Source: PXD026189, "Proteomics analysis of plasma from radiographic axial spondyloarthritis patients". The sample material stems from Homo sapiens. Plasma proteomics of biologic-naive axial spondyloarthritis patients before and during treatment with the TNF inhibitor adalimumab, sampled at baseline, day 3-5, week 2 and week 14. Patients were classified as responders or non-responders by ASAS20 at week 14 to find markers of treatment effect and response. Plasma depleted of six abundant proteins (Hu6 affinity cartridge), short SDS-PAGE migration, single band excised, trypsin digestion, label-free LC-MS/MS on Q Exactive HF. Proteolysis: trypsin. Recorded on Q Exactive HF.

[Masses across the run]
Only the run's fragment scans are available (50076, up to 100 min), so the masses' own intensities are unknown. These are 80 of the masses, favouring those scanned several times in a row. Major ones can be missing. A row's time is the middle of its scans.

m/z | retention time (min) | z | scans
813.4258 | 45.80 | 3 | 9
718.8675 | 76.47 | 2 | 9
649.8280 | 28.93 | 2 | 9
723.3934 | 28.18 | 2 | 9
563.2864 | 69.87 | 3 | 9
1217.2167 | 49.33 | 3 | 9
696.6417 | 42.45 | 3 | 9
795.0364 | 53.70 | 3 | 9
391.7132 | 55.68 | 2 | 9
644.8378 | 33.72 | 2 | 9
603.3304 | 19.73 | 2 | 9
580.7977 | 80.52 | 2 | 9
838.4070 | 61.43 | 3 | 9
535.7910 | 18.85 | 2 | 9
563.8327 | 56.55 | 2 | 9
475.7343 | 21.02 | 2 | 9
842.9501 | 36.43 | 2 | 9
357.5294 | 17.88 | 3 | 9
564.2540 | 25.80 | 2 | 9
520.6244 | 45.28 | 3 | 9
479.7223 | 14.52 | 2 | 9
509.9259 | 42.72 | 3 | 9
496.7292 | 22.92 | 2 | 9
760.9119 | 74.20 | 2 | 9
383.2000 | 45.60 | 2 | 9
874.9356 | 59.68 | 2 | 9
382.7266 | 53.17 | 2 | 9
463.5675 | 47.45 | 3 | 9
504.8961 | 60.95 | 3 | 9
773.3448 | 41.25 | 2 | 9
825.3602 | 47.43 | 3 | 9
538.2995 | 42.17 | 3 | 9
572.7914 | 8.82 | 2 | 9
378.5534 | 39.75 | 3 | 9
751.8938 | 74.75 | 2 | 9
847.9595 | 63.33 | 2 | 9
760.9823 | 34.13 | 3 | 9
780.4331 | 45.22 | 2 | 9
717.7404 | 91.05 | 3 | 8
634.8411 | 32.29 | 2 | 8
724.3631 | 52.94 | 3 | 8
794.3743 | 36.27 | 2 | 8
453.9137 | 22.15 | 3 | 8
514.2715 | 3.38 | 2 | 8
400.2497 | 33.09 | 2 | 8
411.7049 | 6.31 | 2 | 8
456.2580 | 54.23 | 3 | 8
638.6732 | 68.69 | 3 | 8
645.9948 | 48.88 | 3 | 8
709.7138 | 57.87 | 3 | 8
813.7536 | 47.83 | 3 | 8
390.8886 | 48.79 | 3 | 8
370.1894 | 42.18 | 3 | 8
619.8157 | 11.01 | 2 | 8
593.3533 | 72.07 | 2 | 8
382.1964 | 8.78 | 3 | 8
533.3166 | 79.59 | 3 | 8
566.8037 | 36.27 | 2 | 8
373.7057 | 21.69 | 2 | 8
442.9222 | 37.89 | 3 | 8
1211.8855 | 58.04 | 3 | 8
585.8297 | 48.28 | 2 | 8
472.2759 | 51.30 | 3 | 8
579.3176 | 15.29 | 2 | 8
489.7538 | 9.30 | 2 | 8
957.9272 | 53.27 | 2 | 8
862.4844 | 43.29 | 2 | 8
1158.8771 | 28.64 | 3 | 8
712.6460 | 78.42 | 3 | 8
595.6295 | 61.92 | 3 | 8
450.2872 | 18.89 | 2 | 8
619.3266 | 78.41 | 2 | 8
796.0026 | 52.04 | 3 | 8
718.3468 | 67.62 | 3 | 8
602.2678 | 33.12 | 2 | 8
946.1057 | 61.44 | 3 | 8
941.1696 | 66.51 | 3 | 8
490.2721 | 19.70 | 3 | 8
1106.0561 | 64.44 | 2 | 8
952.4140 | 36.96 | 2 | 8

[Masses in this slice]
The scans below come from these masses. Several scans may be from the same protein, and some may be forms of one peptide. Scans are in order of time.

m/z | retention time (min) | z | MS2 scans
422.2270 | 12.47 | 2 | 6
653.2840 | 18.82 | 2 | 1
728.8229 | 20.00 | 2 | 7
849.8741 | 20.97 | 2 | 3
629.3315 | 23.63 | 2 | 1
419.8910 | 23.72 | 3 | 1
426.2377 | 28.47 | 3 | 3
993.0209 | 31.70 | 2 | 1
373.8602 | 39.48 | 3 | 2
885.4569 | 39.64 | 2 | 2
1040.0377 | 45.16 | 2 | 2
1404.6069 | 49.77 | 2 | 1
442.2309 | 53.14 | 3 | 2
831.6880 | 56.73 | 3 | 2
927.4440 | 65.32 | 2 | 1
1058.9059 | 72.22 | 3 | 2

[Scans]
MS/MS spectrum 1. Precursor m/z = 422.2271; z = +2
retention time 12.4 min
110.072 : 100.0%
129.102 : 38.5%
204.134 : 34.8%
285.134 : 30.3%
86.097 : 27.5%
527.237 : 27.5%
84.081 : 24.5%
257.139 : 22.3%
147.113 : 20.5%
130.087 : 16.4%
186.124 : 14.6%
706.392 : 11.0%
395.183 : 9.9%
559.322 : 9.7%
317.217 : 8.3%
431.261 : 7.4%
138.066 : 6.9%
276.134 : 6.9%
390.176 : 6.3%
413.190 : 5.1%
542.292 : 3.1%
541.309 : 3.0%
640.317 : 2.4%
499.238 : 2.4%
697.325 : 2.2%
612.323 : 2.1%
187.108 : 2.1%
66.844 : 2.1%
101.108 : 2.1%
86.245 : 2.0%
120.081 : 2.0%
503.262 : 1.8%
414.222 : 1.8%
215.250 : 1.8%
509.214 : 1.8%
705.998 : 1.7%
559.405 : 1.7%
Marked peaks: 84.081: imm K-NH3, 86.097: imm L/I, 101.108: imm K, 110.072: imm H, 120.081: imm F, 129.102: y1-H2O, 130.087: y1-NH3, 147.113: y1, 186.124: y2-H2O, 187.108: y2-NH3, 204.134: y2, 257.139: a2, 276.134: internal FQ, 285.134: b2, 317.217: y3, 390.176: internal FQN, 395.183: b3-H2O, 413.190: b3, 431.261: y4, 499.238: a4, 503.262: internal FQNL, 527.237: b4, 542.292: y5-NH3, 559.322: y5, 612.323: a5, 640.317: b5, 706.392: y6
Peptide: HFQNLGK (confidence 99%)
Protein: Afamin (AFM, P43652)

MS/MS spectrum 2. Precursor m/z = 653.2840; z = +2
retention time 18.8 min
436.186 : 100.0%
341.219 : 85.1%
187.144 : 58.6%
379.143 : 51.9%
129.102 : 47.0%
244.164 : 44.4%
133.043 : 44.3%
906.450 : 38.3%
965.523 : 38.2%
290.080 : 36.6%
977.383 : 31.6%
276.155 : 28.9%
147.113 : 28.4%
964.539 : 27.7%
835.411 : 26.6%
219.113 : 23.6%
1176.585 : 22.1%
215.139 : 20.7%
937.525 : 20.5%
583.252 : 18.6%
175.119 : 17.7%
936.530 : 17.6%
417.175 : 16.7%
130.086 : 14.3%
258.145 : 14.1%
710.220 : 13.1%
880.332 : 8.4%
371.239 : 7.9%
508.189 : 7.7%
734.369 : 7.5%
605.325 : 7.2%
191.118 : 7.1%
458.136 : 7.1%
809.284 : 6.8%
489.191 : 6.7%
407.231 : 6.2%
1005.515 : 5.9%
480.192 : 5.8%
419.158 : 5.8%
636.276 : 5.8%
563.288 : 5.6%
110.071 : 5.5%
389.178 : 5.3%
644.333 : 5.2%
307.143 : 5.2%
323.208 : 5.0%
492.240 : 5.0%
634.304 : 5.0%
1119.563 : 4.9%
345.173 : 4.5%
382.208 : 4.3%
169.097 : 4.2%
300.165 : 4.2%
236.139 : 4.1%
Marked peaks: 110.071: imm H, 129.102: y1-H2O, 130.086: y1-NH3, 133.043: imm C(cam), 147.113: y1, 187.144: a2, 215.139: b2, 307.143: y2, 382.208: internal NPAV, 458.136: y3, 480.192: y8-H2O^2+, 489.191: y8^2+, 710.220: y5, 809.284: y6, 880.332: y7, 977.383: y8
Peptide: TINPAVDHC(triox)C(cam)K (confidence 90%)
Protein: Afamin (AFM, P43652)

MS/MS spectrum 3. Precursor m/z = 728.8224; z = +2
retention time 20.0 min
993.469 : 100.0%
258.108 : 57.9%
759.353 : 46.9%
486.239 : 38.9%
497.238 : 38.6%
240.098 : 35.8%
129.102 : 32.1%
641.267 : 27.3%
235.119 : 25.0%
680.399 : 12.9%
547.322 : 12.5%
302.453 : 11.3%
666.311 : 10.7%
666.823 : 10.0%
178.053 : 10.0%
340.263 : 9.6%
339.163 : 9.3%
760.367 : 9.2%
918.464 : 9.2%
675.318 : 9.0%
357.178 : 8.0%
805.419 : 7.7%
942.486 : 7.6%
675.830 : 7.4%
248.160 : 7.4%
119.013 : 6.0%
Marked peaks: 497.238: b9^2+, 759.353: b7, 993.469: b9
Peptide: KPMAAMEHPC(cam)EGV (confidence 60%)
Protein: Centrosomal protein of 68 kDa (CEP68, Q76N32), if the peptide is right

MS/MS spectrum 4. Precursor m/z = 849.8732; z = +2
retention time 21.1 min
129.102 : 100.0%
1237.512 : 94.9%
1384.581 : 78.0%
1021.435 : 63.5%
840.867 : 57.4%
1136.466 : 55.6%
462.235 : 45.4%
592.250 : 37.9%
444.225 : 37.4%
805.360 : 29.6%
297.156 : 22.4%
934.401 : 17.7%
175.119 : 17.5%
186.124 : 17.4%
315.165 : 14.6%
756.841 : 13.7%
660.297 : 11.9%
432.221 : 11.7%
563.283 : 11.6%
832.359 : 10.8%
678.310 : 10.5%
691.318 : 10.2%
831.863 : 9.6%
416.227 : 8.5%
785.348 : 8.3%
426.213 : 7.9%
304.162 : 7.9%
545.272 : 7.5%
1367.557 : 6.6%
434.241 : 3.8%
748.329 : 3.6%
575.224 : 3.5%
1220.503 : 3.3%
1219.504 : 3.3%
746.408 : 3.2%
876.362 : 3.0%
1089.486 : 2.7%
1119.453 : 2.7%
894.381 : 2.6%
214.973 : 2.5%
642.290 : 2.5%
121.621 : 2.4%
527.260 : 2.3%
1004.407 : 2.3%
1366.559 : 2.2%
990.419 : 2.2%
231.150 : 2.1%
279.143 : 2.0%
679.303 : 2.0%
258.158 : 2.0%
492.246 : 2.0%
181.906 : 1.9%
Marked peaks: 175.119: y1, 186.124: internal GK, 297.156: b3-H2O, 304.162: y2, 315.165: b3, 432.221: y3, 434.241: a4, 444.225: b4-H2O, 462.235: b4, 492.246: internal KFTD, 545.272: b5-H2O, 563.283: b5, 575.224: y4-NH3, 592.250: y4, 660.297: b6-H2O, 678.310: b6, 691.318: y5, 756.841: y12^2+, 785.348: y13^2+, 805.360: y6, 840.867: prec-H2O^2+, 894.381: b8, 934.401: y7, 990.419: b9-H2O, 1004.407: y8-NH3, 1021.435: y8, 1089.486: b10-H2O, 1136.466: y9, 1219.504: y10-H2O, 1220.503: y10-H2O iso1, 1237.512: y10, 1366.559: y11-H2O, 1367.557: y11-NH3, 1384.581: y11
Peptide: EGKFTDSENVC(cam)QER (confidence 99%)
Protein: Afamin (AFM, P43652)

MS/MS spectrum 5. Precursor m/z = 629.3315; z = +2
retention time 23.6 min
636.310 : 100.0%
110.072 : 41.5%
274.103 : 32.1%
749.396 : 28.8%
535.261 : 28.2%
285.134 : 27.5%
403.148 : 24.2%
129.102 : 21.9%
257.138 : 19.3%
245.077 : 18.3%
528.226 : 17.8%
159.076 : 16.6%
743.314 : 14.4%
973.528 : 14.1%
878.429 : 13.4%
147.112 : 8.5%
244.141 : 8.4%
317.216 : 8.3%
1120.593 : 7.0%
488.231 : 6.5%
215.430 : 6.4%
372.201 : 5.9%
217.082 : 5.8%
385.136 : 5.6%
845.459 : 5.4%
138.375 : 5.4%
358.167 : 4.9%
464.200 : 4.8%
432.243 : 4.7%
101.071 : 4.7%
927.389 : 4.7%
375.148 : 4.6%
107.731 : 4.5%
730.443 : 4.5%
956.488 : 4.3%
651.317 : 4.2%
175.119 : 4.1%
Relative to scan 1, this peptide measures about 414.21 Da heavier. Shared peaks include that scan's b2 and y1. Moved by the same mass: that scan's y4 to 845.459 (y8 here), y5 to 973.528 (y9 here), y6 to 1120.593 (y10 here).
Marked peaks: 101.071: imm Q, 110.072: imm H, 129.102: y1-H2O, 147.112: y1, 257.138: a2, 285.134: b2, 317.216: y3, 432.243: y4, 730.443: y7, 845.459: y8, 973.528: y9, 1120.593: y10
Peptide: HFQN(deam)LGKDGLK (confidence 95%)
Protein: Afamin (AFM, P43652)

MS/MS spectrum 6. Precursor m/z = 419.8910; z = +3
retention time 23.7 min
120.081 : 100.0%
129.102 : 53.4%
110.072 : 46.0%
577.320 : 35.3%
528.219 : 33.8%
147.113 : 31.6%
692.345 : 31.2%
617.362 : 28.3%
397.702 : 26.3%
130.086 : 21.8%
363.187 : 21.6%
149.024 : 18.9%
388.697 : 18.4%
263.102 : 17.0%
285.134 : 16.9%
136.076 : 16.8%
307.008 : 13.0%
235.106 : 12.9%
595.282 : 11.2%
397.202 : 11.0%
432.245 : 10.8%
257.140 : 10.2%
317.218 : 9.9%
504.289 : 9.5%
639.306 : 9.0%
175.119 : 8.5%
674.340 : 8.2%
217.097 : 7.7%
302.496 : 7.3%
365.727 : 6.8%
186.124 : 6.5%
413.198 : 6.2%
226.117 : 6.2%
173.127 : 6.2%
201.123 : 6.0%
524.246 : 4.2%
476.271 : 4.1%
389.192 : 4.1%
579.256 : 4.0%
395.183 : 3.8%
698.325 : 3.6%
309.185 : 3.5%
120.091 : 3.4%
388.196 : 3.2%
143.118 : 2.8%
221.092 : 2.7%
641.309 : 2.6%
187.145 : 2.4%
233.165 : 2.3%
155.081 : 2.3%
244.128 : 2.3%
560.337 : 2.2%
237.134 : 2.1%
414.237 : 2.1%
The same neutral mass as scan 5, in a different charge state and at about the same time. Shared peaks include that scan's b2, y1, y3 and y4.
Marked peaks: 110.072: imm H, 120.081: imm F, 129.102: y1-H2O, 130.086: y1-NH3, 147.113: y1, 186.124: internal GK, 244.128: internal KD, 257.140: a2, 285.134: b2, 309.185: y6^2+, 317.218: y3, 365.727: y7^2+, 395.183: b3-H2O, 414.237: y4-H2O, 432.245: y4, 528.219: b4, 560.337: y5, 617.362: y6, 641.309: b5, 698.325: b6
Peptide: HFQN(deam)LGKDGLK (confidence 98%)
Protein: Afamin (AFM, P43652)

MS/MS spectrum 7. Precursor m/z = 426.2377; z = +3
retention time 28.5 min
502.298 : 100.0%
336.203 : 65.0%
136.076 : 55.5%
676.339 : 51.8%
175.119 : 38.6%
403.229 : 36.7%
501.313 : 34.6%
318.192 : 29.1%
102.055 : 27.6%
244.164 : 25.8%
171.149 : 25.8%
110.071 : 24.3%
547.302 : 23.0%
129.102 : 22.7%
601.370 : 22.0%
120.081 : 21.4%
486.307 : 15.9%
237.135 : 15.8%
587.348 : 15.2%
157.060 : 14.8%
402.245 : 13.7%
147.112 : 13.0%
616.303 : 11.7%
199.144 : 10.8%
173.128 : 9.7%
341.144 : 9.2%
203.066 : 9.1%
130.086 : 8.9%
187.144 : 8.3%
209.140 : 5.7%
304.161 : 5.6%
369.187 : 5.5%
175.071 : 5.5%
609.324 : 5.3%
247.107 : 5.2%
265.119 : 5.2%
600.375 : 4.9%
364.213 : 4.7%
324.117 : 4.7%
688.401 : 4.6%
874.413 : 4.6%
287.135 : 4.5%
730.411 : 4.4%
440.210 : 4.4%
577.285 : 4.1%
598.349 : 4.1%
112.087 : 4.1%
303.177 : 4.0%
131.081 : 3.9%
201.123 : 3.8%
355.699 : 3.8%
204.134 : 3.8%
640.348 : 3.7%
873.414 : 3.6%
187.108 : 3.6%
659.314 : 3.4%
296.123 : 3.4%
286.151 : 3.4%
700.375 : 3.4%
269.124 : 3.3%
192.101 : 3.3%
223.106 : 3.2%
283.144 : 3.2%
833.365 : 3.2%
Marked peaks: 102.055: imm E, 110.071: imm H, 112.087: imm R-NH3, 171.149: internal VV-CO, 175.119: y1, 199.144: internal VV, 209.140: a2, 237.135: b2, 286.151: y2-H2O, 287.135: y2-NH3, 304.161: y2, 318.192: b3-H2O, 336.203: b3, 341.144: internal PNE, 403.229: y3, 502.298: y4, 547.302: b5, 601.370: y5, 659.314: b6-NH3, 676.339: b6, 730.411: y6
Peptide: HVVPNEVVVQ(deam)R (confidence 99%)
Protein: Gelsolin (GSN, P06396)

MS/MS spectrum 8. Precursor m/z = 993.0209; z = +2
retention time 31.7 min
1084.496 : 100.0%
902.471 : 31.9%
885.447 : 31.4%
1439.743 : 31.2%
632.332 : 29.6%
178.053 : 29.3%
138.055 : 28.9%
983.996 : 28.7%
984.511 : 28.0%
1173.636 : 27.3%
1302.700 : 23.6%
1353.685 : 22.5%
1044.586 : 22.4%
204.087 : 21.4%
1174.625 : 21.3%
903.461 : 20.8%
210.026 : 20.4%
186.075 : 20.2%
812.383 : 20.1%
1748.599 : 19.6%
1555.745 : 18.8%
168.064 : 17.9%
Marked peaks: 632.332: y6, 812.383: b7, 885.447: y16^2+, 983.996: prec-H2O^2+, 984.511: prec-NH3^2+, 1044.586: y10, 1173.636: y11, 1302.700: y12, 1353.685: b12, 1439.743: y13
Peptide: SKSKDHEELSLVASEAVR (confidence 90%)
Protein: Carboxypeptidase B2 (CPB2, Q96IY4)

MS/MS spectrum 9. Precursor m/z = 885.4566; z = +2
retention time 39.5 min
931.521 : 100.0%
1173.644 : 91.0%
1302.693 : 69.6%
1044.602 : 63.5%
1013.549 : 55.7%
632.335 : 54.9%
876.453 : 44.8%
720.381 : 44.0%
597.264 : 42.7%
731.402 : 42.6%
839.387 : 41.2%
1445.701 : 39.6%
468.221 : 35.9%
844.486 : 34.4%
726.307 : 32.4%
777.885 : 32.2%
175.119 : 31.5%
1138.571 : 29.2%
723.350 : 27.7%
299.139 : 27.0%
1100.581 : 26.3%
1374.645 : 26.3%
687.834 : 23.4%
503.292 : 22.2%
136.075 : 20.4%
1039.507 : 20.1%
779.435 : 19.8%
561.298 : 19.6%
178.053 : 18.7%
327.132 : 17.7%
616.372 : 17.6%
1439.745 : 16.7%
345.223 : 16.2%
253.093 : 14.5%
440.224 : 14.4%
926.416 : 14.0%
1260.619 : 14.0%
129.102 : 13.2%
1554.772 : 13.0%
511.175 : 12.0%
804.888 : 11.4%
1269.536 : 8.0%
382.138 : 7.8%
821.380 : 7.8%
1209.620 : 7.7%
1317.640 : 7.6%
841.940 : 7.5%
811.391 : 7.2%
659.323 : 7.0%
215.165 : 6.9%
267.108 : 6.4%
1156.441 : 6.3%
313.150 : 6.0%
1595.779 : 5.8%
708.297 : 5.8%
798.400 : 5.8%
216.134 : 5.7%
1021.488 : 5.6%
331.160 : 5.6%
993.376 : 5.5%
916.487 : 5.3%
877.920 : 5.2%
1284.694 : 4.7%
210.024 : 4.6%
Compared with scan 8, this peptide measures about 215.13 Da lighter. Recurring here: scan 8's y6, y10, y11, y12 and y13. Shifted by that mass, divided by the ion's charge: that scan's b7 to 597.264 (b5 here), b12 to 1138.571 (b10 here), y16^2+ to 777.885 (y14^2+ here).
Marked peaks: 175.119: y1, 216.134: b2, 253.093: internal DH, 267.108: internal HE, 313.150: b3-H2O, 331.160: b3, 345.223: y3, 382.138: internal DHE, 440.224: a4, 468.221: b4, 511.175: internal DHEE, 561.298: y5, 597.264: b5, 632.335: y6, 708.297: b6-H2O, 720.381: y13^2+, 726.307: b6, 731.402: y7, 777.885: y14^2+, 798.400: b15^2+, 811.391: a7, 821.380: b7-H2O, 839.387: b7, 841.940: y15^2+, 844.486: y8, 876.453: prec-H2O^2+, 926.416: b8, 931.521: y9, 1021.488: b9-H2O, 1039.507: b9, 1044.602: y10, 1138.571: b10, 1173.644: y11, 1209.620: b11, 1302.693: y12, 1439.745: y13, 1554.772: y14, 1595.779: b15
Peptide: SKDHEELSLVASEAVR (confidence 99%)
Protein: Carboxypeptidase B2 (CPB2, Q96IY4)
Probable co-eluting peptide: YYAGGC(cam)SPHYILNTR [z=2] - 327.132: b2, 503.292: y4, 616.372: y5, 779.435: y6, 1013.549: y8, 1100.581: y9, 1260.619: y10, 1269.536: b11, 1317.640: y11, 1445.701: y13

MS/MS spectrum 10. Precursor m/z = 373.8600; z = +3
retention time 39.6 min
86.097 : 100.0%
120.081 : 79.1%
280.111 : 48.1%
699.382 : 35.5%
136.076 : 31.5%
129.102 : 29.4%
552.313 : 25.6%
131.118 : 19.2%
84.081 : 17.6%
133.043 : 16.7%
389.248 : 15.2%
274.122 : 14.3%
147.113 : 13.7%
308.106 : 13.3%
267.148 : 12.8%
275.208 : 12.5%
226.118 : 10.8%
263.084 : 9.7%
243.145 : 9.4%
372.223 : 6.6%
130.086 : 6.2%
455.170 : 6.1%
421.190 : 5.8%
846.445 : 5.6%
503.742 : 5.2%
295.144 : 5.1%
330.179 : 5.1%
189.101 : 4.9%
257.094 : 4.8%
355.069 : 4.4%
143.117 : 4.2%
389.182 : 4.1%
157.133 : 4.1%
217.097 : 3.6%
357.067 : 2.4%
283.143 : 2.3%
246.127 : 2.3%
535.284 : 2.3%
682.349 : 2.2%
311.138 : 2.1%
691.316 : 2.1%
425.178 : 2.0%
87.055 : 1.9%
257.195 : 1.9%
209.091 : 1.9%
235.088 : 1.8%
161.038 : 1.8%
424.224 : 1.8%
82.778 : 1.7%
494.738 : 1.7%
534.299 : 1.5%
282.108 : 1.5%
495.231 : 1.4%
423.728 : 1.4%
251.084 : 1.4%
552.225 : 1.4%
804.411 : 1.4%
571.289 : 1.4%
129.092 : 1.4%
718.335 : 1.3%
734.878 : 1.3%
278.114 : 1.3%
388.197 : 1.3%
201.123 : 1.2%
Marked peaks: 84.081: imm K-NH3, 86.097: imm L/I, 87.055: imm N, 120.081: imm F, 129.102: y1-H2O, 130.086: y1-NH3, 133.043: imm C(cam), 136.076: imm Y, 147.113: y1, 243.145: internal NK, 246.127: a2, 257.195: y2-H2O, 267.148: internal FF-CO, 274.122: b2, 275.208: y2, 278.114: internal YN, 280.111: internal C(cam)F-CO, 283.143: internal FY-CO, 295.144: internal FF, 308.106: internal C(cam)F, 311.138: internal FY, 372.223: y3-NH3, 389.248: y3, 421.190: b3, 423.728: y6^2+, 495.231: y7-NH3^2+, 503.742: y7^2+, 534.299: y4-H2O, 535.284: y4-NH3, 552.313: y4, 682.349: y5-NH3, 699.382: y5, 846.445: y6
Peptide: LC(cam)FFYNKK (confidence 99%)
Protein: Afamin (AFM, P43652)

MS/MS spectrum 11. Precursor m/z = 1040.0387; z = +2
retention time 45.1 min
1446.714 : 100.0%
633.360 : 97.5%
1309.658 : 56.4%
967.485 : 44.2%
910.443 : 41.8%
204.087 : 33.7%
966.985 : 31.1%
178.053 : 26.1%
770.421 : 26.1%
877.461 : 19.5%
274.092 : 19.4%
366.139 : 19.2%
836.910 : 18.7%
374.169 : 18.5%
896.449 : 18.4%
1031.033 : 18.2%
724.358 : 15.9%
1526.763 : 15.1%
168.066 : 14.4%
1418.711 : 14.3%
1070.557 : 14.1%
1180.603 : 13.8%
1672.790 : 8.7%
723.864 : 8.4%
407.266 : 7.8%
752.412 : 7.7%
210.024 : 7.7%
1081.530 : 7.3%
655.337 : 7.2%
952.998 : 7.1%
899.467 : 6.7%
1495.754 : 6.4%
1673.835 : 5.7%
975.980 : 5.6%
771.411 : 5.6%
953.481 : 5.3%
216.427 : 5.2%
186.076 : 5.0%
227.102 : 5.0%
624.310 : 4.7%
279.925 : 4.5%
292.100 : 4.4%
Marked peaks: 227.102: internal PE, 374.169: internal PEF, 407.266: y3, 633.360: y5, 655.337: b12^2+, 723.864: b13^2+, 752.412: y6-H2O, 770.421: y6, 836.910: b15^2+, 877.461: y15^2+, 899.467: y7, 910.443: b16^2+, 966.985: b17^2+, 967.485: b17^2+ iso1, 1031.033: prec-H2O^2+, 1081.530: b10, 1180.603: b11, 1309.658: b12, 1446.714: b13, 1526.763: y13, 1672.790: b15
Peptide: VPEARPNSMVVEHPEFLK (confidence 99%)
Protein: Gelsolin (GSN, P06396)

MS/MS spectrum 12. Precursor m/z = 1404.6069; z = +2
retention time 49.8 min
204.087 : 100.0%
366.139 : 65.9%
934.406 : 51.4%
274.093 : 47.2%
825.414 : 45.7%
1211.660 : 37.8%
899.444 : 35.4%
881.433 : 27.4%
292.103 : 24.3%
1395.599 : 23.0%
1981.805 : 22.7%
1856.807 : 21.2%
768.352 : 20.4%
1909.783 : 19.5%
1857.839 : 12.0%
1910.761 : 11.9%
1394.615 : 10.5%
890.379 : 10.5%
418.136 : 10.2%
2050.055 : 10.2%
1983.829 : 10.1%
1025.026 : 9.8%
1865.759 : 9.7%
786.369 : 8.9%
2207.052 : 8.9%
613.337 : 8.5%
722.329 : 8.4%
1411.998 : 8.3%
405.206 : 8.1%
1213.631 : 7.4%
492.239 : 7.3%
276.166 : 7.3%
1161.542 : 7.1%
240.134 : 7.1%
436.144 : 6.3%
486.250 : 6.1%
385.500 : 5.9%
Marked peaks: 613.337: y5, 825.414: y7, 1394.615: prec-H2O^2+, 1395.599: b12, 1981.805: b17
Peptide: EGKFTDSENVC(cam)QERDADPDTFFAK at M+2 (confidence 45%) / EGKFTDSEN(deam)VC(cam)QERDADPDTFFAK at M+1 (confidence 10%)
The 1 Da shift has two readings: isotope or deamidation.
Protein: Afamin (AFM, P43652), if the peptide is right

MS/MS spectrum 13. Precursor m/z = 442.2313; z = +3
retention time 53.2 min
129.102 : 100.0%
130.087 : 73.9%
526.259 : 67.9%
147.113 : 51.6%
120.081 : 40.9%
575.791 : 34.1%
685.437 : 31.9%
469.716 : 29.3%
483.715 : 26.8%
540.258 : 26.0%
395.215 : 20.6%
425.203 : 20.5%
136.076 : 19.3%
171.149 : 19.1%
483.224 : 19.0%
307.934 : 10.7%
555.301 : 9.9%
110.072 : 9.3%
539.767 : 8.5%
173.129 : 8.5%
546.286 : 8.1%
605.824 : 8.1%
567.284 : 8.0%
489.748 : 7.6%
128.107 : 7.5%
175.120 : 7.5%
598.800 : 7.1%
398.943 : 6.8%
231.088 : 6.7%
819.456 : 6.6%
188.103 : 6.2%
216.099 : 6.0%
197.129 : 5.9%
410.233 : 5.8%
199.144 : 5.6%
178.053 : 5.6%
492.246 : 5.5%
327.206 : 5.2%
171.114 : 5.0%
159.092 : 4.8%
Marked peaks: 129.102: y1-H2O, 130.087: y1-NH3, 147.113: y1, 327.206: b3, 483.715: b8^2+, 526.259: y4, 540.258: b9^2+, 598.800: y10^2+
Peptide: KPTSKQEEIVK, carrying a calcium ion in place of two protons (+37.947 Da) at an undetermined site (confidence 90%)
Protein: Utrophin (UTRN, P46939)

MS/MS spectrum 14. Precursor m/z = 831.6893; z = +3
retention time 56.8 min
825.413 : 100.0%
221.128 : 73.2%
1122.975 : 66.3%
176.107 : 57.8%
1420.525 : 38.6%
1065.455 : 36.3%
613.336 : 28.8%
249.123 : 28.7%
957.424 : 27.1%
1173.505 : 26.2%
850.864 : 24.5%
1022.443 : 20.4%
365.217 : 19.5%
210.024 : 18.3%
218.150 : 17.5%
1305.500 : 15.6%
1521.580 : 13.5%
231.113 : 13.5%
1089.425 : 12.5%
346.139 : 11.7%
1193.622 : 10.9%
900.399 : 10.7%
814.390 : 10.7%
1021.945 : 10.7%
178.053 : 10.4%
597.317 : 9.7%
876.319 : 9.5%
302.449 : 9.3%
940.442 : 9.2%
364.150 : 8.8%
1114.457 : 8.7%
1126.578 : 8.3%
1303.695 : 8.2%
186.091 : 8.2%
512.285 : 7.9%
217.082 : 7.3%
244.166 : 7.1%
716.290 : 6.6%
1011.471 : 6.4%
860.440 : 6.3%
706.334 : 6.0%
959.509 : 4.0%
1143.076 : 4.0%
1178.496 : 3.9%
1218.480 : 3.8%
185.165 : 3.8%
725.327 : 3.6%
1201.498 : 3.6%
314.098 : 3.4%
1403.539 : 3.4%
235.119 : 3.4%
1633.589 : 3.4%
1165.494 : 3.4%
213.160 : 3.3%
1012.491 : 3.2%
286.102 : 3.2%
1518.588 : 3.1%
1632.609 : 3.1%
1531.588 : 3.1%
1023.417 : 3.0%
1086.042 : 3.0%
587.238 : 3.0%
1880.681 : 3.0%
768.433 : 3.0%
Marked peaks: 217.082: internal TD, 218.150: y2, 221.128: a2, 231.113: b2-H2O, 249.123: b2, 346.139: b3-H2O, 364.150: b3, 365.217: y3, 512.285: y4, 613.336: y5, 706.334: y12^2+, 825.413: y7, 850.864: y14^2+, 900.399: y15^2+, 940.442: y8, 957.424: y16^2+, 1011.471: y9, 1021.945: y17^2+, 1022.443: y17^2+ iso1, 1065.455: y18^2+, 1114.457: y19-NH3^2+, 1122.975: y19^2+, 1173.505: y20^2+
Peptide: FTDSENVC(cam)Q(deam)ERDADPDTFFAK (confidence 98%)
Protein: Afamin (AFM, P43652)

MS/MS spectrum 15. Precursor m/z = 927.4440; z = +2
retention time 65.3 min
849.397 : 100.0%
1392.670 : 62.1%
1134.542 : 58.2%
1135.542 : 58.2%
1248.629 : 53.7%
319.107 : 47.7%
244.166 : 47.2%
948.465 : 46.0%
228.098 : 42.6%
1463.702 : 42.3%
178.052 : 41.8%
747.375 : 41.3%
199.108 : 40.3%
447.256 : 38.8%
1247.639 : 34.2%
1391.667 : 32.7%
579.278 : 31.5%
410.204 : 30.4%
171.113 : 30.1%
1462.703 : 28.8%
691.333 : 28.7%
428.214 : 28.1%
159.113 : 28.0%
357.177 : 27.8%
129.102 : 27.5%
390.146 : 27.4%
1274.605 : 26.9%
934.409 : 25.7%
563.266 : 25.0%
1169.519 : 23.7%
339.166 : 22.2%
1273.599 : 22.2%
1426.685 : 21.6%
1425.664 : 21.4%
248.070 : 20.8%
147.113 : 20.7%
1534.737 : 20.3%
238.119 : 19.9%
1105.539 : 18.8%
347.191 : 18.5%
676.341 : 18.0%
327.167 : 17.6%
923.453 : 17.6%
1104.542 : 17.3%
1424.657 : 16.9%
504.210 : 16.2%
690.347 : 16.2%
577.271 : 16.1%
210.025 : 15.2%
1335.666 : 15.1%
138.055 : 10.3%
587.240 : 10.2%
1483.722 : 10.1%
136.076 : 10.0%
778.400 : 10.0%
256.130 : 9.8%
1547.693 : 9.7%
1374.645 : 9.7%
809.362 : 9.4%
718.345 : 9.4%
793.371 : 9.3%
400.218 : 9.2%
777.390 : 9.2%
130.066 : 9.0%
Marked peaks: -
Peptide: no reliable match

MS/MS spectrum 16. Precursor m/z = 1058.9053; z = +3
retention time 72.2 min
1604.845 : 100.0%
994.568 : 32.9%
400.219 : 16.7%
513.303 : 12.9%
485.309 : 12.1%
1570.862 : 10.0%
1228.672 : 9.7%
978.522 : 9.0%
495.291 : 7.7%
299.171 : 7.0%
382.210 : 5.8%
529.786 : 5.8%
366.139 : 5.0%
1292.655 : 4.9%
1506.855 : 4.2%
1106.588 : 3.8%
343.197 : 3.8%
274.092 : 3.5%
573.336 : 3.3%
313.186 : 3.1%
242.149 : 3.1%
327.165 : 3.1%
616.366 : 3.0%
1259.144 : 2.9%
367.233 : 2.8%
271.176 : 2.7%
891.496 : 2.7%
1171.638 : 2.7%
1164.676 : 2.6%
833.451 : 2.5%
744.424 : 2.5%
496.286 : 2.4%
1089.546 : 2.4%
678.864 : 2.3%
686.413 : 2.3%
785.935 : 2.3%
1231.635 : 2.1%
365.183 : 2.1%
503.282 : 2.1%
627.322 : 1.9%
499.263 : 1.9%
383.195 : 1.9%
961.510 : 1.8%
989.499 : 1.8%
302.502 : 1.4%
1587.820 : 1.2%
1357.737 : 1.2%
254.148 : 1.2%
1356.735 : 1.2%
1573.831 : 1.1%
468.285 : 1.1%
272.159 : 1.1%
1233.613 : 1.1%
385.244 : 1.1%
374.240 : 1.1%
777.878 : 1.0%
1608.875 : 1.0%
Marked peaks: -
Peptide: no confident match

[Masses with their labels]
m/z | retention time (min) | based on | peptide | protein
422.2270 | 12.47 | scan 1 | HFQNLGK | AFM
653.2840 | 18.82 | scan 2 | TINPAVDHC(triox)C(cam)K | AFM
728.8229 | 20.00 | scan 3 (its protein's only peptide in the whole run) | KPMAAMEHPC(cam)EGV (uncertain) | CEP68, if the peptide is right (rests on one peptide)
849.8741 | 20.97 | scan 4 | EGKFTDSENVC(cam)QER | AFM
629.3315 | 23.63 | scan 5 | HFQN(deam)LGKDGLK | AFM
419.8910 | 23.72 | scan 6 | HFQN(deam)LGKDGLK | AFM
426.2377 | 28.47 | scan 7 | HVVPNEVVVQ(deam)R | GSN
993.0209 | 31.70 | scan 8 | SKSKDHEELSLVASEAVR | CPB2
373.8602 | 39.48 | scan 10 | LC(cam)FFYNKK | AFM
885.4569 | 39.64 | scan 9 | SKDHEELSLVASEAVR | CPB2
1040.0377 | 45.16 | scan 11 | VPEARPNSMVVEHPEFLK | GSN
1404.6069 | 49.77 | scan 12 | EGKFTDSENVC(cam)QERDADPDTFFAK at M+2 (only a guess) | AFM, if the peptide is right
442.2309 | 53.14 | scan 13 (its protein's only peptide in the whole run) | KPTSKQEEIVK + a calcium ion in place of two protons (+37.947 Da) (site open) | UTRN (rests on one peptide)
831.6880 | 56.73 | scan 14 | FTDSENVC(cam)Q(deam)ERDADPDTFFAK | AFM
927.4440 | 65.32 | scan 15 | no label | -
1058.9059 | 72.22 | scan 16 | no label | -

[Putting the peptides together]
- Scans 1, 2, 4, 5, 6, 10 and 14: 6 peptides of Afamin (AFM, P43652). These scans cover residues 123-130, 330-353, 418-428 and 490-500 of its 599 residues. Scan 12 may belong here too.
- Scans 7 and 11: 2 peptides of Gelsolin (GSN, P06396). These scans cover residues 44-61 and 178-188 of its 782 residues.
- Scans 8 and 9: 2 peptides of Carboxypeptidase B2 (CPB2, Q96IY4). These scans cover residues 325-342 of its 423 residues.